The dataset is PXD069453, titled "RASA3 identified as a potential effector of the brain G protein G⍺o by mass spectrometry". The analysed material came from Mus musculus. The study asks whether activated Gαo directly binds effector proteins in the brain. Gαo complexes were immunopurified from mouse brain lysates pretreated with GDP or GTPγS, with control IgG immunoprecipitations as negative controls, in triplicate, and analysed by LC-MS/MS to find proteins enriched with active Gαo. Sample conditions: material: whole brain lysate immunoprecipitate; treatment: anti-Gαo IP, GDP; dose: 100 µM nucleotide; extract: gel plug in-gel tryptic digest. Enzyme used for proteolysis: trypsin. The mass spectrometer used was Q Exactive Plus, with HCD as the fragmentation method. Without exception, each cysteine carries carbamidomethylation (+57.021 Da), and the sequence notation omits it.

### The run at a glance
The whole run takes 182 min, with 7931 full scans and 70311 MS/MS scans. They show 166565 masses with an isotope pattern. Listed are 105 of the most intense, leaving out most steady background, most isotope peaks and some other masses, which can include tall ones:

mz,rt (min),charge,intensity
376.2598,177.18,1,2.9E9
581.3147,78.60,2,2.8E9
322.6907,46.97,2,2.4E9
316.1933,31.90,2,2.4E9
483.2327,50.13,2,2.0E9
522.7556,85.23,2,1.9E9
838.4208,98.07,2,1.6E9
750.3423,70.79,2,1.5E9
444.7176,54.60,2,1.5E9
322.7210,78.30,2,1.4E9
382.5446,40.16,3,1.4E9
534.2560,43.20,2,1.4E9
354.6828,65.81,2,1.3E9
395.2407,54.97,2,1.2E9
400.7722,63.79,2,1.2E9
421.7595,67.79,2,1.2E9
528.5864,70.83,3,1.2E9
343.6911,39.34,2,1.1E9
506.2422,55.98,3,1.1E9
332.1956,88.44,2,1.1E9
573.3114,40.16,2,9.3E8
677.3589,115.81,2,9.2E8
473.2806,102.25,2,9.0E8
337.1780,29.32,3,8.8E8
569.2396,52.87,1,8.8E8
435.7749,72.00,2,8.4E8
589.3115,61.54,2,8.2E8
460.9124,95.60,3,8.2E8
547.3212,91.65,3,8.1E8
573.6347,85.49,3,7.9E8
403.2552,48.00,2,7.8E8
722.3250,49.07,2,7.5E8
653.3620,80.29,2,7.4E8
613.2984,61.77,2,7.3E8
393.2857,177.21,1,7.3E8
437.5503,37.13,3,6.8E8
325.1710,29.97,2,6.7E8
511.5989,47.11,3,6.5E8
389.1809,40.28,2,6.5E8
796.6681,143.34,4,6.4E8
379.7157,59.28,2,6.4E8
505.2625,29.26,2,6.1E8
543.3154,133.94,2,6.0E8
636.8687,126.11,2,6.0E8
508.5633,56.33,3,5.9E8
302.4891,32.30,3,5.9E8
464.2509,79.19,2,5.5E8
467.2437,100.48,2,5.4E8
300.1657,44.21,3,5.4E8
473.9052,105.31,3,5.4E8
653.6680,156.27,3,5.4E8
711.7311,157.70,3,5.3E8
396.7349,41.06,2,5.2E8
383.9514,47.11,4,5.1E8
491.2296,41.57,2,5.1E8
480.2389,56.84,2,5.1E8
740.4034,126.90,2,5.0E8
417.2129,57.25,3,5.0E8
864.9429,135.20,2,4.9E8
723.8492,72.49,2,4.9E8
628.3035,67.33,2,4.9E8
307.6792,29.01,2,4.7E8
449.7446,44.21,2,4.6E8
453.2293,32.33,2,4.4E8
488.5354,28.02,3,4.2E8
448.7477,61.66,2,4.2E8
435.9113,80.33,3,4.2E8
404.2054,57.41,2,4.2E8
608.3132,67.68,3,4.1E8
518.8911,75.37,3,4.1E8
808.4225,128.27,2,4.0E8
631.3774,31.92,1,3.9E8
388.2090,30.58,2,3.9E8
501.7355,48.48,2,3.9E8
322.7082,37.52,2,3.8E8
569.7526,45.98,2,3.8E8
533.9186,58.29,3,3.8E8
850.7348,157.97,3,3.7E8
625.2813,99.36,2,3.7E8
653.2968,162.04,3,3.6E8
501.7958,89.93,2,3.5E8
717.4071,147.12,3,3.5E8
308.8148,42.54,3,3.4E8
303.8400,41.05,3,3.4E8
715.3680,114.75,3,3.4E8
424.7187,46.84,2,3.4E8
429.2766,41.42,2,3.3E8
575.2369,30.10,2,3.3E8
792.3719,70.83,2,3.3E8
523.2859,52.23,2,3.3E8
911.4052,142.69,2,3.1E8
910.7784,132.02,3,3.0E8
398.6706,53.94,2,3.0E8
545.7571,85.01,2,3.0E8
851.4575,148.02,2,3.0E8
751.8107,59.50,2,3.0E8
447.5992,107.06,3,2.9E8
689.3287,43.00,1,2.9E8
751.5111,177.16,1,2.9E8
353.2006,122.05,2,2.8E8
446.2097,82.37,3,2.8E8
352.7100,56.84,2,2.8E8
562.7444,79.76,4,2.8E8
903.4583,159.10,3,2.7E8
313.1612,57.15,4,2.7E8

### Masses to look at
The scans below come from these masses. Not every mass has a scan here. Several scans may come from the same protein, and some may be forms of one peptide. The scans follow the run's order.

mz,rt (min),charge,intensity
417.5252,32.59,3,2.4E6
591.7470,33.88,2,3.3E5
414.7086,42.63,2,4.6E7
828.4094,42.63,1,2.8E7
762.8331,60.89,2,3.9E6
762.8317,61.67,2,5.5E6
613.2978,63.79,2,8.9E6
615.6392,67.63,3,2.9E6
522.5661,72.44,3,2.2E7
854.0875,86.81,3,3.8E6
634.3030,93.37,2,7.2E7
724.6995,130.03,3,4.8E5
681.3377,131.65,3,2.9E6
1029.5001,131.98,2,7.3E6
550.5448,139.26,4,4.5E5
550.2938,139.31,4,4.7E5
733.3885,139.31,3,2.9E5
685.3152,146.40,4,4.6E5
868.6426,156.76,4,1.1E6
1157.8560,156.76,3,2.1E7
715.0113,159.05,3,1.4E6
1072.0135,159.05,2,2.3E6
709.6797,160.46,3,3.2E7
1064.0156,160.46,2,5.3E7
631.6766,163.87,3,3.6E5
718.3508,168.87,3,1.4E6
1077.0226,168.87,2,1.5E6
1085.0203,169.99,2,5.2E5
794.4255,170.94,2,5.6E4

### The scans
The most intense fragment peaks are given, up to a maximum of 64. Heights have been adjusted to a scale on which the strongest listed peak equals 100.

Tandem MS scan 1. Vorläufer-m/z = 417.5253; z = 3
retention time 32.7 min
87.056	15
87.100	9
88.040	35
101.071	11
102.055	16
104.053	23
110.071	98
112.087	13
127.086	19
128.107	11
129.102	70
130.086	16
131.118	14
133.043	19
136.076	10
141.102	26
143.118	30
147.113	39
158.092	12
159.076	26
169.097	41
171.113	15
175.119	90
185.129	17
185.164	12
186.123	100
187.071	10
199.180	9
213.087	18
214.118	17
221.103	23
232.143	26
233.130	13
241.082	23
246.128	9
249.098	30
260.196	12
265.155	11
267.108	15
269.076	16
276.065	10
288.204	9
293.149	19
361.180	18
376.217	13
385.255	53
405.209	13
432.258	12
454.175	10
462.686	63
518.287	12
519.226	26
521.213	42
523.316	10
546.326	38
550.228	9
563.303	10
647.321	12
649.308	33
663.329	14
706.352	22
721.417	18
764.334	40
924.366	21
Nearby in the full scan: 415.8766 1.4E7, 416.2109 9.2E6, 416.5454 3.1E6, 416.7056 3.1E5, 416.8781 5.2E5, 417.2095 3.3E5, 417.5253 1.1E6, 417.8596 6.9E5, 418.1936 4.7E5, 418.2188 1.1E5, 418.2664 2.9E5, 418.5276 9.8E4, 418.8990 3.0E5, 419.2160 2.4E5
Leading candidate: NVICDKCEGR
Estimated probability: 99%
Interpreted peaks: 186.123 is a2 | 175.119 is y1 | 462.686 is y7²⁺ | 521.213 is y4 | 764.334 is y6 | 88.040 is immonium D | 649.308 is y5 | 232.143 is y2 | 519.226 is y8²⁺ | 924.366 is y7 | 133.043 is immonium C(cam) | 361.180 is y3 | 214.118 is b2 | 102.055 is immonium E | 87.056 is a1 | 112.087 is immonium R-NH3 | 158.092 is y1-NH3 | 454.175 is y7-NH3²⁺

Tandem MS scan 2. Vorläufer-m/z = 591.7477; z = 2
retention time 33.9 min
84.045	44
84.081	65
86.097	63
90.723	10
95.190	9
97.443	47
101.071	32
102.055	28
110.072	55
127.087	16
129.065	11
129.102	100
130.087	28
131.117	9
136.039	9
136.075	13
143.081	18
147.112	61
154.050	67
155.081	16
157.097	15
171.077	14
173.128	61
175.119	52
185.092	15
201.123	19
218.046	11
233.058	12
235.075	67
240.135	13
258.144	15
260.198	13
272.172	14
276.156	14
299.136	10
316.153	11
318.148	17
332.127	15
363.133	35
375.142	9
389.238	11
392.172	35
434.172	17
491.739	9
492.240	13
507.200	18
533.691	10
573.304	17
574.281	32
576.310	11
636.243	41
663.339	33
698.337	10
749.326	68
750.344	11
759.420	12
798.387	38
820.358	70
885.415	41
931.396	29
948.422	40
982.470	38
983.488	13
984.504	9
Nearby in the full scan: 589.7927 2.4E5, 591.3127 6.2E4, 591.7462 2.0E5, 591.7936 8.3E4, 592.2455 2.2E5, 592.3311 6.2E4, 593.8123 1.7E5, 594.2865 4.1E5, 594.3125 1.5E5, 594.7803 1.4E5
Leading candidate: SM[Oxidation]QAIEDCGR
Estimated probability: 99%
Interpreted peaks: 820.358 is y7 | 749.326 is y6 | 235.075 is b2 | 86.097 is immonium L/I | 175.119 is y1 | 84.045 is immonium E-H2O | 636.243 is y5 | 948.422 is y8 | 363.133 is b3 | 392.172 is y3 | 101.071 is immonium Q | 931.396 is y8-NH3 | 102.055 is immonium E | 507.200 is y4 | 434.172 is b4 | 171.077 is b2-CH4SO | 299.136 is b3-CH4SO | 375.142 is y3-NH3

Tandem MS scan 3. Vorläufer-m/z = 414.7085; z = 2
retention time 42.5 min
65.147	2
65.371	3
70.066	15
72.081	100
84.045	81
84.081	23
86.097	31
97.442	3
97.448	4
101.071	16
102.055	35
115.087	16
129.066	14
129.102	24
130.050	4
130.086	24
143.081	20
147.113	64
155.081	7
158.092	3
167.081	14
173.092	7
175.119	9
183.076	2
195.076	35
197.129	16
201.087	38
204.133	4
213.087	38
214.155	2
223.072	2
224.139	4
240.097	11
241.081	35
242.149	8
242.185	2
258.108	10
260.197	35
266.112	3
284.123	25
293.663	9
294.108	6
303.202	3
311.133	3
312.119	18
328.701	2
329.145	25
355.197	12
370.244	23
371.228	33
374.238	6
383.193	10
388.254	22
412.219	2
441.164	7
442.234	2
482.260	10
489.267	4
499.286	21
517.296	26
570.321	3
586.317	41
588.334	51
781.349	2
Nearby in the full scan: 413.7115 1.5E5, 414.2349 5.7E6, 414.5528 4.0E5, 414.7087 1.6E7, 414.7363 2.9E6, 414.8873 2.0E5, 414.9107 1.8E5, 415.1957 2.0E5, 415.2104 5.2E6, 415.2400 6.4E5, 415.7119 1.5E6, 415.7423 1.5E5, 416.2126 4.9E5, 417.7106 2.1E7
Leading candidate: [Gln->pyro-Glu]-QEAEQLK
Estimated probability: 99%
Interpreted peaks: 84.045 is a1 | 147.113 is y1 | 588.334 is y5 | 213.087 is a2 | 201.087 is internal-EA | 241.081 is b2 | 102.055 is immonium E | 260.197 is y2 | 371.228 is y3-NH3 | 86.097 is immonium L/I | 517.296 is y4 | 284.123 is a3 | 329.145 is internal-AEQ | 129.102 is y1-H2O | 130.086 is y1-NH3 | 84.081 is immonium K-NH3 | 370.244 is y3-H2O | 388.254 is y3 | 499.286 is y4-H2O | 312.119 is b3 | 101.071 is immonium Q | 240.097 is internal-EQ-H2O | 258.108 is internal-EQ | 441.164 is b4 | 173.092 is internal-EA-CO | 294.108 is b3-H2O | 570.321 is y5-H2O | 311.133 is internal-AEQ-H2O | 242.185 is y2-H2O | 223.072 is b2-H2O | 183.076 is internal-EA-H2O
Likely also present: AAVPDAVGK (2+), giving 143.081 is b2 | 204.133 is y2 | 242.149 is b3 | 303.202 is y3 | 374.238 is y4 | 489.267 is y5 | 586.317 is y6

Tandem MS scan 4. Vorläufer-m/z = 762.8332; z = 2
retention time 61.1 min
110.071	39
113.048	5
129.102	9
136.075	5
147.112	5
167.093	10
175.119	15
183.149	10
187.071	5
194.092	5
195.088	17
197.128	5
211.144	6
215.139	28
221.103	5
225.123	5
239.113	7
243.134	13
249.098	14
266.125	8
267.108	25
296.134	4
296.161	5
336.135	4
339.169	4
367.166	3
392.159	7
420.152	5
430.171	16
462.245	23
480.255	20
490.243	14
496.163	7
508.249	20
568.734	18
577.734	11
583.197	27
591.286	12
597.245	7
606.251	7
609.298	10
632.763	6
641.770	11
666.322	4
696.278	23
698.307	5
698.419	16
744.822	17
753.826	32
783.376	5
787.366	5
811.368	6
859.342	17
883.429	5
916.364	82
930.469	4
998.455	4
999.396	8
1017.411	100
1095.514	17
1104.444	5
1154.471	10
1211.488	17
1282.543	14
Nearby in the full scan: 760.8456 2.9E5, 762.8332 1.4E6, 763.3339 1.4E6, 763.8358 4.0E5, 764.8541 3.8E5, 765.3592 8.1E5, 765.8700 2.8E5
Leading candidate: no confident match

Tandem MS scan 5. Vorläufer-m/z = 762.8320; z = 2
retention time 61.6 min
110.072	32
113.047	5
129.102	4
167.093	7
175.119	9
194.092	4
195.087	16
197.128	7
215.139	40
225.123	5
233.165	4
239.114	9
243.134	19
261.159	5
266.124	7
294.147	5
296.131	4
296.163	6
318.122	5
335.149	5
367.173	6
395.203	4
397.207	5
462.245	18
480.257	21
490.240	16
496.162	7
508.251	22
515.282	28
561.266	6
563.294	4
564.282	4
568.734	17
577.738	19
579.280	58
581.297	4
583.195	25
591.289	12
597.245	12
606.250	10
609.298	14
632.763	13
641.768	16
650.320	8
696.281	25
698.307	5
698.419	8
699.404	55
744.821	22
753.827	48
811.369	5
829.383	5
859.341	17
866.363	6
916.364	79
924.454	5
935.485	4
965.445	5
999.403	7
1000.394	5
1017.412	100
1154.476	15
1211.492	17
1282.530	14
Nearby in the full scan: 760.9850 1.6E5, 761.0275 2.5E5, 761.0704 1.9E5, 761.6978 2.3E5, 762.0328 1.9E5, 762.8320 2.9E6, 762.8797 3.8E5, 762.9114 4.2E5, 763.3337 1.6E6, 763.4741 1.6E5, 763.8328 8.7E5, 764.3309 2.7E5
Leading candidate: no confident match

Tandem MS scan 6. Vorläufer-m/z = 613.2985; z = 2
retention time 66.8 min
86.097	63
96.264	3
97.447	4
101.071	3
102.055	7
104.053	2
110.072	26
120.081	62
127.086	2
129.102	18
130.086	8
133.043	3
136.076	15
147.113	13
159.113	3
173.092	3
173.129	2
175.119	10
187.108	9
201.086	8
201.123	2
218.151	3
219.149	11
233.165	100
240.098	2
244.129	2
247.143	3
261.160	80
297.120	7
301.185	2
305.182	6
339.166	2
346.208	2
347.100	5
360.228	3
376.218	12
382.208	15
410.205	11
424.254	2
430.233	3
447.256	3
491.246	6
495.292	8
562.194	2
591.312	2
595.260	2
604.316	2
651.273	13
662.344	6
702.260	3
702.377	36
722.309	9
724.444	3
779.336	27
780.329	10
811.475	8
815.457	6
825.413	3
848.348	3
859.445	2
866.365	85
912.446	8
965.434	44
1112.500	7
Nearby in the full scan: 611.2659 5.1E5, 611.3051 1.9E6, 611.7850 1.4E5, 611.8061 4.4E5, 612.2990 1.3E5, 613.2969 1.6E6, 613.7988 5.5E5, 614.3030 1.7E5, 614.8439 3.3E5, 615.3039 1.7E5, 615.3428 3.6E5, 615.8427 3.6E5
Leading candidate: LFVSGACDASAK
Estimated probability: 99%
Interpreted peaks: 233.165 is a2 | 866.365 is y9 | 261.160 is b2 | 86.097 is immonium L/I | 120.081 is immonium F | 965.434 is y10 | 779.336 is y8 | 129.102 is y1-H2O | 147.113 is y1 | 651.273 is y6 | 376.218 is y4 | 219.149 is internal-FV-CO | 722.309 is y7 | 187.108 is internal-VS | 130.086 is y1-NH3 | 1112.500 is y11 | 305.182 is y3 | 491.246 is y5 | 347.100 is internal-ACD | 159.113 is internal-VS-CO | 360.228 is b3 | 848.348 is y9-H2O | 247.143 is internal-FV | 218.151 is y2 | 447.256 is b4 | 133.043 is immonium C(cam) | 244.129 is internal-VSG | 201.123 is y2-NH3

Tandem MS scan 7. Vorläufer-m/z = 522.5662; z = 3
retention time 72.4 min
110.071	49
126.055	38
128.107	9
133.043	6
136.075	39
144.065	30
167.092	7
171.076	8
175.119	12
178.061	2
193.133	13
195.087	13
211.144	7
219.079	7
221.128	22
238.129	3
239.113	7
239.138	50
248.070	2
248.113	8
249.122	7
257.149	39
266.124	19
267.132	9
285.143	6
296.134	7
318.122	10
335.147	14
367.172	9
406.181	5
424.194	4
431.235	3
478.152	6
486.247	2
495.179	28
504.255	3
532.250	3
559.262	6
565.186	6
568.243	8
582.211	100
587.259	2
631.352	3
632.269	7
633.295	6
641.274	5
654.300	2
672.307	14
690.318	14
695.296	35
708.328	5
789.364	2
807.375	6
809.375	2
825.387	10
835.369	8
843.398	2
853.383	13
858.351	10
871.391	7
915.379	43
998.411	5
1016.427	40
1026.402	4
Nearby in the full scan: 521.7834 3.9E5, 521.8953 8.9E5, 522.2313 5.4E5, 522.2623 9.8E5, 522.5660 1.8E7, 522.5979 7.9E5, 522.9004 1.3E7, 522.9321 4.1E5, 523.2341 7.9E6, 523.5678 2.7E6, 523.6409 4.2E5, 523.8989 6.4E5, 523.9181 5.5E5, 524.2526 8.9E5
Leading candidate: [Acetyl]-ELAGHTGYLSCCR
Estimated probability: 80%
Interpreted peaks: 582.211 is y4 | 110.071 is immonium H | 915.379 is y7 | 1016.427 is y8 | 257.149 is a2 | 136.075 is immonium Y | 695.296 is y5 | 144.065 is a1 | 495.179 is y3 | 266.124 is internal-AGH | 690.318 is b7-H2O | 335.147 is y2 | 195.087 is internal-GH | 853.383 is b8-H2O | 175.119 is y1 | 318.122 is y2-NH3 | 858.351 is y6 | 367.172 is internal-AGHT | 267.132 is b2-H2O | 568.243 is y9-H2O²⁺ | 296.134 is internal-GHT | 239.113 is internal-HT | 632.269 is y11-H2O²⁺ | 871.391 is b8 | 167.092 is internal-GH-CO | 565.186 is y4-NH3 | 285.143 is b2 | 133.043 is immonium C(cam) | 478.152 is y3-NH3 | 633.295 is b6-H2O | 708.328 is b7 | 641.274 is y11²⁺ | 998.411 is y8-H2O | 532.250 is b5-H2O | 843.398 is a8 | 248.070 is internal-SC

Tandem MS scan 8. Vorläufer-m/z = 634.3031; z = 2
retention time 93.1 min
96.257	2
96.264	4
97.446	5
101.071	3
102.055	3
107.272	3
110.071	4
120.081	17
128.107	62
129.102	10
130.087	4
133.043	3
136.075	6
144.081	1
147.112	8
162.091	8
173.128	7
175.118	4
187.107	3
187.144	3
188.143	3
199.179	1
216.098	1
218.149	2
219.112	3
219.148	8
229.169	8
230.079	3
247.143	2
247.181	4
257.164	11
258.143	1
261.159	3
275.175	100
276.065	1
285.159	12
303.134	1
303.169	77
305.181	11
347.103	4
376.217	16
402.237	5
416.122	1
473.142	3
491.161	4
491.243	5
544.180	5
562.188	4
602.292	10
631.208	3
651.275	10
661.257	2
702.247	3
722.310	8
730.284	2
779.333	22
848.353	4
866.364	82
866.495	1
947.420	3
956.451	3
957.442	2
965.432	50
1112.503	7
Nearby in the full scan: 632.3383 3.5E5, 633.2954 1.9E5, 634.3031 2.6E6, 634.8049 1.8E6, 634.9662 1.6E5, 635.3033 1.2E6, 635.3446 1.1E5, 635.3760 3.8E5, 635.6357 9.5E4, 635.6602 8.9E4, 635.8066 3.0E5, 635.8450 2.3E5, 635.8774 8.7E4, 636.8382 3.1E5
Relative to scan 6, this peptide measures about 42.01 Da heavier. The peaks in common include that scan's y4, y5, y6, y7, y8, y9, y10 and y11. Shifted by that mass: scan 6's b2 to 303.169, b3 to 402.237.
Leading candidate: [Acetyl]-LFVSGACDASAK
Estimated probability: 80%
Interpreted peaks: 275.175 is a2 | 866.364 is y9 | 303.169 is b2 | 128.107 is a1 | 965.432 is y10 | 779.333 is y8 | 120.081 is immonium F | 376.217 is y4 | 285.159 is b2-H2O | 305.181 is y3 | 129.102 is y1-H2O | 651.275 is y6 | 219.148 is internal-FV-CO | 722.310 is y7 | 147.112 is y1 | 1112.503 is y11 | 491.243 is y5 | 402.237 is b3 | 848.353 is y9-H2O | 347.103 is internal-ACD | 130.087 is y1-NH3 | 187.107 is internal-VS | 133.043 is immonium C(cam) | 947.420 is y10-H2O | 218.149 is y2 | 247.143 is internal-FV | 276.065 is internal-CD | 216.098 is internal-SGA

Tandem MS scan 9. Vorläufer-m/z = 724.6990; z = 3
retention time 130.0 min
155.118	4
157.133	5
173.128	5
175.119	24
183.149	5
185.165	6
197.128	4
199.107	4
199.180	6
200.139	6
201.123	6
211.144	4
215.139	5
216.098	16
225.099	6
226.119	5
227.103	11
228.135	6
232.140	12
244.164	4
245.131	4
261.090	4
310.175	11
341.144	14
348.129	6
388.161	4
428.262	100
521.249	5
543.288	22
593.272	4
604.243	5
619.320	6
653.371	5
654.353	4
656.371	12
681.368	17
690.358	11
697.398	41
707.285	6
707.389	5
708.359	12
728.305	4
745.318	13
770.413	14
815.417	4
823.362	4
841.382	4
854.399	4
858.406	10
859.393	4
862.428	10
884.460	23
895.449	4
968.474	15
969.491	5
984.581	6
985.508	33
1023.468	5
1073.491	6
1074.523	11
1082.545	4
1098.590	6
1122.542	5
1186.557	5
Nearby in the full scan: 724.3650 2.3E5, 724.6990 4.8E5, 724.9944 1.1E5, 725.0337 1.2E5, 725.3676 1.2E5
Leading candidate: K[Formyl]ACADATLSQITNNIDPVGR
Estimated probability: 80%
Not ruled out: [Formyl]-KACADATLSQITNNIDPVGR [5%]
The fragments leave the site open.
Interpreted peaks (first sequence): 428.262 is y4 | 985.508 is y9 | 175.119 is y1 | 884.460 is y8 | 543.288 is y5 | 216.098 is internal-SQ | 968.474 is y9-NH3 | 770.413 is y7 | 232.140 is y2 | 656.371 is y6 | 201.123 is internal-LS | 200.139 is a2 | 228.135 is b2 | 1098.590 is y10 | 173.128 is internal-LS-CO | 215.139 is internal-TL | 841.382 is b8-H2O | 728.305 is b7-H2O | 859.393 is b8 | 197.128 is internal-PV | 388.161 is b3

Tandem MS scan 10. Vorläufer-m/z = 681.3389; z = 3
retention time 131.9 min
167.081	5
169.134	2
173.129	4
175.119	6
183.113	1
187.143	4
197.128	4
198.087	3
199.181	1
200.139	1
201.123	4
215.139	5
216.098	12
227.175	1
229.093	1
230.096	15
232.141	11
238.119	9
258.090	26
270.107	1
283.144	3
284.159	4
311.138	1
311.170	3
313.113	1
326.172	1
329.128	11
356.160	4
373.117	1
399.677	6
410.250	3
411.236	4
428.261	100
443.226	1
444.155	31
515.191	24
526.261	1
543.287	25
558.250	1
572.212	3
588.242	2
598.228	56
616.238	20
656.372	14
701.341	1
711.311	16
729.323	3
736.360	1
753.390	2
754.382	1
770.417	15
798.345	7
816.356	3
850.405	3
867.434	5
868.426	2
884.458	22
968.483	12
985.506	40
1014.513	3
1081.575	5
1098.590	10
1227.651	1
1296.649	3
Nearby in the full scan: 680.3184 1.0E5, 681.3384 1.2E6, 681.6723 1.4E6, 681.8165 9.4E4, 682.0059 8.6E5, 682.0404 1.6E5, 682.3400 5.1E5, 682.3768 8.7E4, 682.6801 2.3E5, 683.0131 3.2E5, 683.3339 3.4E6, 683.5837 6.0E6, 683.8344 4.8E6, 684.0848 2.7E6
Leading candidate: [Delta:H(2)C(2)]-ACADATLSQITNNIDPVGR
Estimated probability: 90%
Interpreted peaks: 428.261 is y4 | 598.228 is b6-H2O | 985.506 is y9 | 444.155 is b4 | 258.090 is b2 | 543.287 is y5 | 515.191 is b5 | 884.458 is y8 | 616.238 is b6 | 711.311 is b7-H2O | 770.417 is y7 | 230.096 is a2 | 656.372 is y6 | 968.483 is y9-NH3 | 216.098 is internal-SQ | 232.141 is y2 | 329.128 is b3 | 1098.590 is y10 | 798.345 is b8-H2O | 175.119 is y1 | 867.434 is y8-NH3 | 215.139 is internal-TL | 201.123 is internal-LS | 411.236 is y4-NH3 | 197.128 is internal-PV | 173.129 is internal-LS-CO | 187.143 is internal-TL-CO | 729.323 is b7 | 410.250 is y4-H2O | 198.087 is internal-SQ-H2O | 816.356 is b8 | 1296.649 is y12-NH3 | 588.242 is a6 | 169.134 is internal-PV-CO | 753.390 is y7-NH3 | 183.113 is internal-LS-H2O | 229.093 is internal-NN | 443.226 is internal-ITNN | 526.261 is y5-NH3 | 326.172 is internal-IDP

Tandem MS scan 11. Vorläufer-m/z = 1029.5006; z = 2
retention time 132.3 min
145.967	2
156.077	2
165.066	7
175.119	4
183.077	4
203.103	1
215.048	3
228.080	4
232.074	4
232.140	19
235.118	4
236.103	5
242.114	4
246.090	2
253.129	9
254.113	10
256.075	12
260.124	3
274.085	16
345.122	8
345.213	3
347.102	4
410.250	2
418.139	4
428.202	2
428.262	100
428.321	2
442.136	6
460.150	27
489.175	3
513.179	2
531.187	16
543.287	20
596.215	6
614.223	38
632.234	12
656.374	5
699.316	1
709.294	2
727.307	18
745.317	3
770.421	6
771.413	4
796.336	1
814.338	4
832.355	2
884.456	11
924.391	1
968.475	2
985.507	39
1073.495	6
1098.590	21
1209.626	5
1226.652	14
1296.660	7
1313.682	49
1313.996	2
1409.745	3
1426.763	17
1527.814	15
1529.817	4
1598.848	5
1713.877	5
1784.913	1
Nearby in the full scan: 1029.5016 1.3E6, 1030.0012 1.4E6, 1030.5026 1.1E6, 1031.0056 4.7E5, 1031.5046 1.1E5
Relative to scan 10, the neutral mass is about 15.99 Da heavier. Shared peaks include scan 10's y2, y4, y5, y6, y7, y8, y9 and y10. Moved by the same mass: that scan's b2 to 274.085, b3 to 345.122, b4 to 460.150, b5 to 531.187, b6 to 632.234.
Leading candidate: [Acetyl]-ACADATLSQITNNIDPVGR
Estimated probability: 80%
Interpreted peaks: 428.262 is y4 | 1313.682 is y12 | 985.507 is y9 | 614.223 is b6-H2O | 460.150 is b4 | 1098.590 is y10 | 543.287 is y5 | 232.140 is y2 | 727.307 is b7-H2O | 1426.763 is y13 | 274.085 is b2 | 531.187 is b5 | 1527.814 is y14 | 1226.652 is y11 | 632.234 is b6 | 256.075 is b2-H2O | 884.456 is y8 | 345.122 is b3 | 1296.660 is y12-NH3 | 770.421 is y7 | 1073.495 is b10 | 442.136 is b4-H2O | 1713.877 is y16 | 1209.626 is y11-NH3 | 1598.848 is y15 | 656.374 is y6 | 418.139 is internal-CADA | 814.338 is b8-H2O | 175.119 is y1 | 232.074 is internal-CA | 347.102 is internal-CAD | 745.317 is b7 | 1409.745 is y13-NH3 | 410.250 is y4-H2O | 968.475 is y9-NH3 | 832.355 is b8 | 513.179 is b5-H2O | 246.090 is a2 | 1784.913 is y17

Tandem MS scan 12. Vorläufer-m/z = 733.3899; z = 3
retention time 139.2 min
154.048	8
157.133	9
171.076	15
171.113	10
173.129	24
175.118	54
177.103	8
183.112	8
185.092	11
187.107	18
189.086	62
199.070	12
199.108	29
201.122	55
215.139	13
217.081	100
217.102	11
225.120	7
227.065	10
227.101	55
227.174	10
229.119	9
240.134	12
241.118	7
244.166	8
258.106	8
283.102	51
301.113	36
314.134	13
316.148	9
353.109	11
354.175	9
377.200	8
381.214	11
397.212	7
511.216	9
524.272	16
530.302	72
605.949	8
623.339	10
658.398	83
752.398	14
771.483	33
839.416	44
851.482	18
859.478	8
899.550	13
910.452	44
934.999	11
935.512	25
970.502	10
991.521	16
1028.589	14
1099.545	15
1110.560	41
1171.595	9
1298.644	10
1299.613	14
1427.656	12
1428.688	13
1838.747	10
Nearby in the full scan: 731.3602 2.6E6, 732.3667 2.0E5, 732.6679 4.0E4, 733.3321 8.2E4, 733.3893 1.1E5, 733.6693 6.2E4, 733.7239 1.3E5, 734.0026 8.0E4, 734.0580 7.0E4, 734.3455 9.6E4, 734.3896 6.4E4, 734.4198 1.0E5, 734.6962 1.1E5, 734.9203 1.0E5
Leading candidate: SELDQLRQEAEQLKNQIR
Estimated probability: 99%
Interpreted peaks: 217.081 is b2 | 658.398 is y5 | 530.302 is y4 | 189.086 is a2 | 175.118 is y1 | 771.483 is y6 | 1099.545 is b9 | 1299.613 is b11 | 1028.589 is y8 | 899.550 is y7 | 1427.656 is b12 | 199.070 is b2-H2O | 934.999 is y15²⁺ | 970.502 is b8

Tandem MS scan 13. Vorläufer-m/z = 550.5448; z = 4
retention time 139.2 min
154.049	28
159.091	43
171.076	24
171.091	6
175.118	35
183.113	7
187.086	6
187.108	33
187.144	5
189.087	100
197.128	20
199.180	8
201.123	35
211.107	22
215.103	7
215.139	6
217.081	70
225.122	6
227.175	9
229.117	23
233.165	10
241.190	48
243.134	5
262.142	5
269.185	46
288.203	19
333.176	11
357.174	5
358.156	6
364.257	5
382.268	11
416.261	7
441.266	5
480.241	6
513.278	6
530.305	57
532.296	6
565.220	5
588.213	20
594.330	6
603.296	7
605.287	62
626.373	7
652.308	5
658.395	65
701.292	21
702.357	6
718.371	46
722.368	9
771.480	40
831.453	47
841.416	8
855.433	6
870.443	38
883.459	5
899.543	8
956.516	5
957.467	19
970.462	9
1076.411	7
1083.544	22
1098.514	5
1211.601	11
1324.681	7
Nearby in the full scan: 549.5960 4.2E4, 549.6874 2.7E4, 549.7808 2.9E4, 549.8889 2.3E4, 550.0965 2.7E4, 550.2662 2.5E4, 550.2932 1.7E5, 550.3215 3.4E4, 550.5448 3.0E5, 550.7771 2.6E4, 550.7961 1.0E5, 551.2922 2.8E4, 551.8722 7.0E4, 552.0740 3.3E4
Leading candidate: SELDQLRQEAEQLKNQIR at M+1
Estimated probability: 90%
Interpreted peaks: 189.087 is a2 | 217.081 is b2 | 658.395 is y5 | 530.305 is y4 | 771.480 is y6 | 175.118 is y1 | 288.203 is y2 | 899.543 is y7 | 416.261 is y3 | 513.278 is y4-NH3 | 357.174 is internal-LDQ

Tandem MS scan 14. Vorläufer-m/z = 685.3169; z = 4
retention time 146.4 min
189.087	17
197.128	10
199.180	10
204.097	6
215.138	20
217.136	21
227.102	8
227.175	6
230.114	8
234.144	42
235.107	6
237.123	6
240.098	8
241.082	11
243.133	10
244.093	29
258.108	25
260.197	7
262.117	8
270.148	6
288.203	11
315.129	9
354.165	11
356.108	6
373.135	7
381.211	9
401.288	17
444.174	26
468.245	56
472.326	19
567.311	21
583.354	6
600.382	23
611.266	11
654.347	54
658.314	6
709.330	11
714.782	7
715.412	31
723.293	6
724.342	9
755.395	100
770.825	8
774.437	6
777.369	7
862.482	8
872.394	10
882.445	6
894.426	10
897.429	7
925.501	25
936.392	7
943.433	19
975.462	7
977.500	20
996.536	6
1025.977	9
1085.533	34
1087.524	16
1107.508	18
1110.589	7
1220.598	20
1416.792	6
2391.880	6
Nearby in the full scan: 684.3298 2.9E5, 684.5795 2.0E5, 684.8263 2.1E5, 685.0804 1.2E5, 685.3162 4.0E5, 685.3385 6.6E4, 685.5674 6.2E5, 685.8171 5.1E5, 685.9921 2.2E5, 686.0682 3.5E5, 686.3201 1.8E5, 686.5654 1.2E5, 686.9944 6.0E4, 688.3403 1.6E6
Leading candidate: ADQELMTYSHDNIICGITSVSFSK with a sodium ion in place of a proton (+21.982 Da); the site is not settled
Estimated probability: 90%
Interpreted peaks: 755.395 is y7 | 468.245 is y4 | 654.347 is y6 | 234.144 is y2 | 1085.533 is y10 | 244.093 is internal-DQ | 444.174 is b4 | 258.108 is internal-QE | 925.501 is y9 | 567.311 is y5 | 215.138 is internal-IT | 189.087 is internal-TS | 243.133 is internal-EL | 197.128 is internal-IT-H2O | 199.180 is internal-II-CO | 381.211 is y3 | 315.129 is b3 | 1025.977 is y18²⁺ | 240.098 is internal-QE-H2O | 770.825 is b13²⁺ | 230.114 is internal-QE-CO | 373.135 is internal-DQE | 975.462 is y17²⁺ | 227.175 is internal-II | 235.107 is internal-SF

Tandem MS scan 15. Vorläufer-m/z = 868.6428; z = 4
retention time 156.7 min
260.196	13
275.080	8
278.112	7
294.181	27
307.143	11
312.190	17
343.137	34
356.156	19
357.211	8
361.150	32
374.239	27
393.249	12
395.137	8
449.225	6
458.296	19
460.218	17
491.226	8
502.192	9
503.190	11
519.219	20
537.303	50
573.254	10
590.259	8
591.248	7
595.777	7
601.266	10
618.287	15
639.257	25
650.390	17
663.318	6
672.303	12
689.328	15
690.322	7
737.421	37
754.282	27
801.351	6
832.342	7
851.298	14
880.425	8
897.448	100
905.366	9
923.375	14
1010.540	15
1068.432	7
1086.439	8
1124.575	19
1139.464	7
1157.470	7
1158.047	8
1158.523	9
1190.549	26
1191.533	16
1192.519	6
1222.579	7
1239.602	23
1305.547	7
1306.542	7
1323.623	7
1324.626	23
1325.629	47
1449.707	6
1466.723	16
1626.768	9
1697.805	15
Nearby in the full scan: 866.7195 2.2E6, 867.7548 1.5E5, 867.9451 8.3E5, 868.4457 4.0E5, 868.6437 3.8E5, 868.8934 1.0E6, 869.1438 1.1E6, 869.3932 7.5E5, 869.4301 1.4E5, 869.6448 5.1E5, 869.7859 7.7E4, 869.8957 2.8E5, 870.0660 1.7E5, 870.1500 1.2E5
Leading candidate: SSWVMTCAYAPSGNYVACGGLDNICSIYNLK
Estimated probability: 99%
Interpreted peaks: 897.448 is y7 | 537.303 is y4 | 737.421 is y6 | 343.137 is b3-H2O | 361.150 is b3 | 374.239 is y3 | 1239.602 is y10 | 519.219 is internal-PSGNY | 356.156 is internal-PSGN | 1124.575 is y9 | 460.218 is b4 | 650.390 is y5 | 1466.723 is y13 | 1010.540 is y8 | 1697.805 is y15 | 618.287 is internal-PSGNYV | 923.375 is b8 | 260.196 is y2 | 503.190 is internal-DNIC | 573.254 is b5-H2O | 1626.768 is y14 | 905.366 is b8-H2O | 275.080 is internal-CGG | 1086.439 is b9 | 357.211 is y3-NH3 | 880.425 is y7-NH3 | 395.137 is internal-CAY | 1158.047 is y21²⁺ | 278.112 is internal-NY | 591.248 is b5 | 1222.579 is y10-NH3 | 1068.432 is b9-H2O | 1139.464 is b10-H2O | 1157.470 is b10 | 1449.707 is y13-NH3 | 449.225 is y7²⁺

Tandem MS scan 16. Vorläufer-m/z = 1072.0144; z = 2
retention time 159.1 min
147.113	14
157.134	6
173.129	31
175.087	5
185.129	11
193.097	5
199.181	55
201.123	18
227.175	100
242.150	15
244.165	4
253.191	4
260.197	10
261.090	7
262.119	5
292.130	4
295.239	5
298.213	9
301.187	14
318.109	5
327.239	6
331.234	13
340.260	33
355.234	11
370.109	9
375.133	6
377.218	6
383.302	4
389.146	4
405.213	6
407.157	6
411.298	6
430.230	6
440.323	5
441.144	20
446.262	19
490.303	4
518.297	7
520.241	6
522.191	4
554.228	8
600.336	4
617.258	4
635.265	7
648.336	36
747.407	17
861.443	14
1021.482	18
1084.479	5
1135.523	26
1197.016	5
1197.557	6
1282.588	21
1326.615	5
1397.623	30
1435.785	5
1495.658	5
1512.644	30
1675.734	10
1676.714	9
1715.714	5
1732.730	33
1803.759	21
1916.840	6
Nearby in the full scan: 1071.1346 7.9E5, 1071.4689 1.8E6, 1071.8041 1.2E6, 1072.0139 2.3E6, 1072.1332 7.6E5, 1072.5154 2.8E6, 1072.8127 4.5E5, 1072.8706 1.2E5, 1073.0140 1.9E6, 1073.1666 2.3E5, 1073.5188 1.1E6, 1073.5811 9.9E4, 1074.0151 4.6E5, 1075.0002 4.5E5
Leading candidate: LLLAGYDDFNCNVW[Oxidation]DALK
Estimated probability: 90%
Interpreted peaks: 227.175 is b2 | 199.181 is a2 | 648.336 is y5 | 1732.730 is y14 | 340.260 is b3 | 1512.644 is y12 | 1397.623 is y11 | 1135.523 is y9 | 1803.759 is y15 | 1282.588 is b11 | 446.262 is y4 | 1021.482 is y8 | 747.407 is y6 | 242.150 is internal-LAG | 861.443 is b8 | 147.113 is y1 | 331.234 is y3 | 185.129 is internal-LA | 355.234 is internal-LLAG | 260.197 is y2 | 298.213 is internal-LLA | 405.213 is internal-LAGY | 411.298 is b4 | 407.157 is internal-AGYD | 1916.840 is y16 | 157.134 is internal-LA-CO | 318.109 is internal-W[Oxidation]D | 1715.714 is y14-NH3 | 262.119 is internal-FN | 292.130 is internal-AGY | 383.302 is a4 | 389.146 is internal-W[Oxidation]DA

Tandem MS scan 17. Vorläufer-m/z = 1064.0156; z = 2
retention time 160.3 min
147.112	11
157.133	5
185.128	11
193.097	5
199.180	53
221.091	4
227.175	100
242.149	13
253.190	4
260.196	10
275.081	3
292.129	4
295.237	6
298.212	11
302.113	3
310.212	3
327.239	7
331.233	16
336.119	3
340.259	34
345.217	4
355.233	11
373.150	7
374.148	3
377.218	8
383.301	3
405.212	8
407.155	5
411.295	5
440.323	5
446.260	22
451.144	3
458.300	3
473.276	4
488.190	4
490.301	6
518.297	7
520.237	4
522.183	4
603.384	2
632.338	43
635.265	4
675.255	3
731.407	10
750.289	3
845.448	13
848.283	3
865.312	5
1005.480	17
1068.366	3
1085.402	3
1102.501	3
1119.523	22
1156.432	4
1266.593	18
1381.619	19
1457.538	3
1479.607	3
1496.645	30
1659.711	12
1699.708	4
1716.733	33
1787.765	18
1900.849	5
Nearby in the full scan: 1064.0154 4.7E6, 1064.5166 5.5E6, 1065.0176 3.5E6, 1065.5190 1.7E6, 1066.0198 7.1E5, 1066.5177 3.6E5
Relative to scan 16, this peptide measures about 16.00 Da lighter. Recurring here: scan 16's b2, b3, b4, y1, y2, y3 and y4. Moved by the same mass: scan 16's y5 to 632.338, y6 to 731.407, y8 to 1005.480, y9 to 1119.523, y11 to 1381.619.
Leading candidate: LLLAGYDDFNCNVWDALK
Estimated probability: 99%
Interpreted peaks: 227.175 is b2 | 199.180 is a2 | 632.338 is y5 | 340.259 is b3 | 1716.733 is y14 | 1496.645 is y12 | 446.260 is y4 | 1119.523 is y9 | 1381.619 is y11 | 1787.765 is y15 | 1266.593 is y10 | 1005.480 is y8 | 331.233 is y3 | 242.149 is internal-LAG | 845.448 is y7 | 1659.711 is y13 | 185.128 is internal-LA | 355.233 is internal-LLAG | 298.212 is internal-LLA | 147.112 is y1 | 260.196 is y2 | 731.407 is y6 | 405.212 is internal-LAGY | 373.150 is internal-WDA | 407.155 is internal-AGYD | 193.097 is internal-GY-CO | 157.133 is internal-LA-CO | 411.295 is b4 | 1900.849 is y16 | 292.129 is internal-AGY | 488.190 is internal-NCNV | 1699.708 is y14-NH3 | 221.091 is internal-GY | 336.119 is internal-GYD | 383.301 is a4 | 275.081 is internal-NC | 1102.501 is y9-NH3 | 302.113 is internal-WD | 1479.607 is y12-NH3 | 374.148 is internal-CNV | 451.144 is internal-GYDD

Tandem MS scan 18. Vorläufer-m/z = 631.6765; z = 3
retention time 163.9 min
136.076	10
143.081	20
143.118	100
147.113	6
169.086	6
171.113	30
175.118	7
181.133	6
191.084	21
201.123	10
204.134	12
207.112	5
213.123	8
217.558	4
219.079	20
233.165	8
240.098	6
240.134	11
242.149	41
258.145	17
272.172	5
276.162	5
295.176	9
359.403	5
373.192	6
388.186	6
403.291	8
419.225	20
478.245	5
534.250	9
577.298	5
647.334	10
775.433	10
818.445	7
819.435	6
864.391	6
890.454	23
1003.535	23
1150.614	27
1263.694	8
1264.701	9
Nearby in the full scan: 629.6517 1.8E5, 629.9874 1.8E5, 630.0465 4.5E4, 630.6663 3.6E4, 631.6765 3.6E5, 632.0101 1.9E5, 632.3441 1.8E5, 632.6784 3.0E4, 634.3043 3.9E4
Leading candidate: GLSMLQLFIDKLDSQGK
Estimated probability: 99%
Interpreted peaks: 143.118 is a2 | 242.149 is internal-LQ | 171.113 is b2 | 1150.614 is y10 | 890.454 is y8 | 1003.535 is y9 | 191.084 is internal-SM-CO | 219.079 is internal-SM | 419.225 is y4 | 258.145 is b3 | 204.134 is y2 | 240.134 is b3-H2O | 775.433 is y7 | 647.334 is y6 | 201.123 is internal-LS | 534.250 is y5 | 1264.701 is y11 iso1 | 1263.694 is y11 | 818.445 is y14²⁺ | 147.113 is y1 | 373.192 is internal-MLQ

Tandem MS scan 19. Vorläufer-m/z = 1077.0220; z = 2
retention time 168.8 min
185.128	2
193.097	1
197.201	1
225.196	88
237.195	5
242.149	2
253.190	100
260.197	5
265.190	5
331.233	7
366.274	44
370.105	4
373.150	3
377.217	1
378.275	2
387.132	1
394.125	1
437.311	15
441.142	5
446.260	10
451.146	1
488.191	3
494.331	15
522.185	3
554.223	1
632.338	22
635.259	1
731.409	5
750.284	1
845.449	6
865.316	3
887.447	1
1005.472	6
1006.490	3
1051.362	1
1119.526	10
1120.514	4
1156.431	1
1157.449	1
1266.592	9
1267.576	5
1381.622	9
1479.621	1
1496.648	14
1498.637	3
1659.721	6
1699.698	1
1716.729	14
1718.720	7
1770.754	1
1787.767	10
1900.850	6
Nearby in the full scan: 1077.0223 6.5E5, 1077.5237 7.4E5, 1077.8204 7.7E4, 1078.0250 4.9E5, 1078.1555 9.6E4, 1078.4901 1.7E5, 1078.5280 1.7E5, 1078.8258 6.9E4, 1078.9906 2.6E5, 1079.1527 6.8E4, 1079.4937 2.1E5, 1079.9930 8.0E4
Compared with scan 17, the neutral mass is about 26.01 Da heavier. The peaks in common include scan 17's y9, y10, y11, y12, y13, y14, y15 and y16. Shifted by that mass: scan 17's b2 to 253.190, b3 to 366.274, b4 to 437.311.
Leading candidate: [Delta:H(2)C(2)]-LLLAGYDDFNCNVWDALK
Estimated probability: 90%
Interpreted peaks: 253.190 is b2 | 225.196 is a2 | 366.274 is b3 | 632.338 is y5 | 494.331 is b5 | 437.311 is b4 | 1716.729 is y14 | 1496.648 is y12 | 446.260 is y4 | 1787.767 is y15 | 1119.526 is y9 | 1266.592 is y10 | 1381.622 is y11 | 331.233 is y3 | 845.449 is y7 | 1005.472 is y8 | 1900.850 is y16 | 1659.721 is y13 | 731.409 is y6 | 260.197 is y2 | 488.191 is internal-NCNV | 373.150 is internal-WDA | 242.149 is internal-LAG | 185.128 is internal-LA | 1699.698 is y14-NH3 | 1770.754 is y15-NH3 | 887.447 is b8 | 394.125 is internal-YDD | 1479.621 is y12-NH3 | 451.146 is internal-GYDD

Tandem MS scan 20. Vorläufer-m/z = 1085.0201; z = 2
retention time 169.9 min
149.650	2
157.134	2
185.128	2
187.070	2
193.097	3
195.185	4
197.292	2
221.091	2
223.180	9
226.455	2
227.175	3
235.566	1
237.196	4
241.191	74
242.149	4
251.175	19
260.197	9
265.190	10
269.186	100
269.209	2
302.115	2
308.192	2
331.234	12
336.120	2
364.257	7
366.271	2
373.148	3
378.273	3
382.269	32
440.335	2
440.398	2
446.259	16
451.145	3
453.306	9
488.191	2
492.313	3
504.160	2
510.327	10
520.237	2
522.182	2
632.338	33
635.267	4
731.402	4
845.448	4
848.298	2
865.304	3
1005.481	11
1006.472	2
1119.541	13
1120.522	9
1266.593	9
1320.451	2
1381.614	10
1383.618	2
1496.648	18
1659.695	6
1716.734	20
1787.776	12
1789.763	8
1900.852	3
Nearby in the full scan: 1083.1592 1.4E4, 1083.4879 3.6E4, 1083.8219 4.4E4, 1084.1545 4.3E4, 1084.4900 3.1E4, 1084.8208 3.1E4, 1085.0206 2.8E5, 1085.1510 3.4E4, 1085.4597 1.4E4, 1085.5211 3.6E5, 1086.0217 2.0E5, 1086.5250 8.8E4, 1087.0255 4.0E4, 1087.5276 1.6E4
Compared with scan 17, the neutral mass is about 42.01 Da heavier. Recurring here: scan 17's y8, y10, y11, y12, y13, y14, y15 and y16. Shifted by that mass: scan 17's b2 to 269.186, b3 to 382.269, b4 to 453.306.
Leading candidate: [Acetyl]-LLLAGYDDFNCNVWDALK
Estimated probability: 70%
Interpreted peaks: 269.186 is b2 | 241.191 is a2 | 632.338 is y5 | 382.269 is b3 | 1716.734 is y14 | 251.175 is b2-H2O | 1496.648 is y12 | 446.259 is y4 | 331.234 is y3 | 1787.776 is y15 | 1005.481 is y8 | 510.327 is b5 | 1381.614 is y11 | 453.306 is b4 | 260.197 is y2 | 1266.593 is y10 | 364.257 is b3-H2O | 1659.695 is y13 | 731.402 is y6 | 845.448 is y7 | 242.149 is internal-LAG | 373.148 is internal-WDA | 227.175 is internal-LL | 1900.852 is y16 | 193.097 is internal-GY-CO | 451.145 is internal-GYDD | 492.313 is b5-H2O | 185.128 is internal-LA | 488.191 is internal-NCNV | 221.091 is internal-GY | 187.070 is internal-DA | 336.120 is internal-GYD | 157.134 is internal-LA-CO | 302.115 is internal-WD

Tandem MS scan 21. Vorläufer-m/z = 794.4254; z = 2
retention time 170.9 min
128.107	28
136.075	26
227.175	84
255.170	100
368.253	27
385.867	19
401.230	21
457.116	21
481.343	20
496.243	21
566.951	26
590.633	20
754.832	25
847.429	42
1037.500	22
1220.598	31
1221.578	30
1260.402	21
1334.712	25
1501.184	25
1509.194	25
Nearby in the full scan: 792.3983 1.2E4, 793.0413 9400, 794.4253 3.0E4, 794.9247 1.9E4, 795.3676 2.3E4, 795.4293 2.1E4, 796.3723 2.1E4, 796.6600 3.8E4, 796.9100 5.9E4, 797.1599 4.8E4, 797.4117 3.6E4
Leading candidate: [Acetyl]-LVILMEPFEDALR
Estimated probability: 40%
Interpreted peaks: 255.170 is b2 | 227.175 is a2 | 847.429 is y7 | 1220.598 is y10 | 128.107 is a1 | 368.253 is b3

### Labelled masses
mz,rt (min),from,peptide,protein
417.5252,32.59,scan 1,NVICDKCEGR,Dnaja1
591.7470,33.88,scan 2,SM[Oxidation]QAIEDCGR,Acsl6
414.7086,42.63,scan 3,[Gln->pyro-Glu]-QEAEQLK,Gnb1 (or a close relative)
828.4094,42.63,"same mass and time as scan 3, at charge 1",[Gln->pyro-Glu]-QEAEQLK,Gnb1 (or a close relative)
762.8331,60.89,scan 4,unknown,-
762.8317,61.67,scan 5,unknown,-
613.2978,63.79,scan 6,LFVSGACDASAK,Gnb1
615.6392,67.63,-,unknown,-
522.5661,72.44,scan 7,[Acetyl]-ELAGHTGYLSCCR (uncertain),"Gnb1, if the peptide is right"
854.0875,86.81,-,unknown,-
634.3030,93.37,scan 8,[Acetyl]-LFVSGACDASAK (uncertain),"Gnb1, if the peptide is right"
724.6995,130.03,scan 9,K[Formyl]ACADATLSQITNNIDPVGR (site uncertain),Gnb1
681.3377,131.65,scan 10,[Delta:H(2)C(2)]-ACADATLSQITNNIDPVGR,Gnb1
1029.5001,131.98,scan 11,[Acetyl]-ACADATLSQITNNIDPVGR (uncertain),"Gnb1, if the peptide is right"
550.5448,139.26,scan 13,SELDQLRQEAEQLKNQIR at M+1,Gnb1
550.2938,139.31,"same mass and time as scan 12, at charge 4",SELDQLRQEAEQLKNQIR,Gnb1
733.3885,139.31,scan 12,SELDQLRQEAEQLKNQIR,Gnb1
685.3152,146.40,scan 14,"ADQELMTYSHDNIICGITSVSFSK plus a sodium ion in place of a proton (+21.982 Da), site not determined",Gnb1
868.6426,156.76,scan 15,SSWVMTCAYAPSGNYVACGGLDNICSIYNLK,Gnb1 (or a close relative)
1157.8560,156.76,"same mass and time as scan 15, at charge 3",SSWVMTCAYAPSGNYVACGGLDNICSIYNLK,Gnb1 (or a close relative)
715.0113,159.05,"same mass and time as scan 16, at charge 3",LLLAGYDDFNCNVW[Oxidation]DALK,Gnb1
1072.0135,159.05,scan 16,LLLAGYDDFNCNVW[Oxidation]DALK,Gnb1
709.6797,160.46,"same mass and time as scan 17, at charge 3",LLLAGYDDFNCNVWDALK,Gnb1
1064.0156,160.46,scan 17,LLLAGYDDFNCNVWDALK,Gnb1
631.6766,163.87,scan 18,GLSMLQLFIDKLDSQGK,Glmn
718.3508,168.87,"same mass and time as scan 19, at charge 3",[Delta:H(2)C(2)]-LLLAGYDDFNCNVWDALK,Gnb1
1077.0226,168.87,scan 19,[Delta:H(2)C(2)]-LLLAGYDDFNCNVWDALK,Gnb1
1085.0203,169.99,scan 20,[Acetyl]-LLLAGYDDFNCNVWDALK (uncertain),"Gnb1, if the peptide is right"
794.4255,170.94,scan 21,[Acetyl]-LVILMEPFEDALR (only a guess),"Acsl6, if the peptide is right"

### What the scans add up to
- Scans 3, 6, 9, 10, 12, 13, 14, 15, 16, 17 and 19: 8 peptides of Guanine nucleotide-binding protein G(I)/G(S)/G(T) subunit beta-1 (Gnb1, P62874). These scans cover residues 2-19, 23-42, 97-127, 198-209, 257-280 and 284-301 of its 340 residues. 2 of the peptides could also come from a close relative. Scans 7, 8, 11 and 20 may belong here too.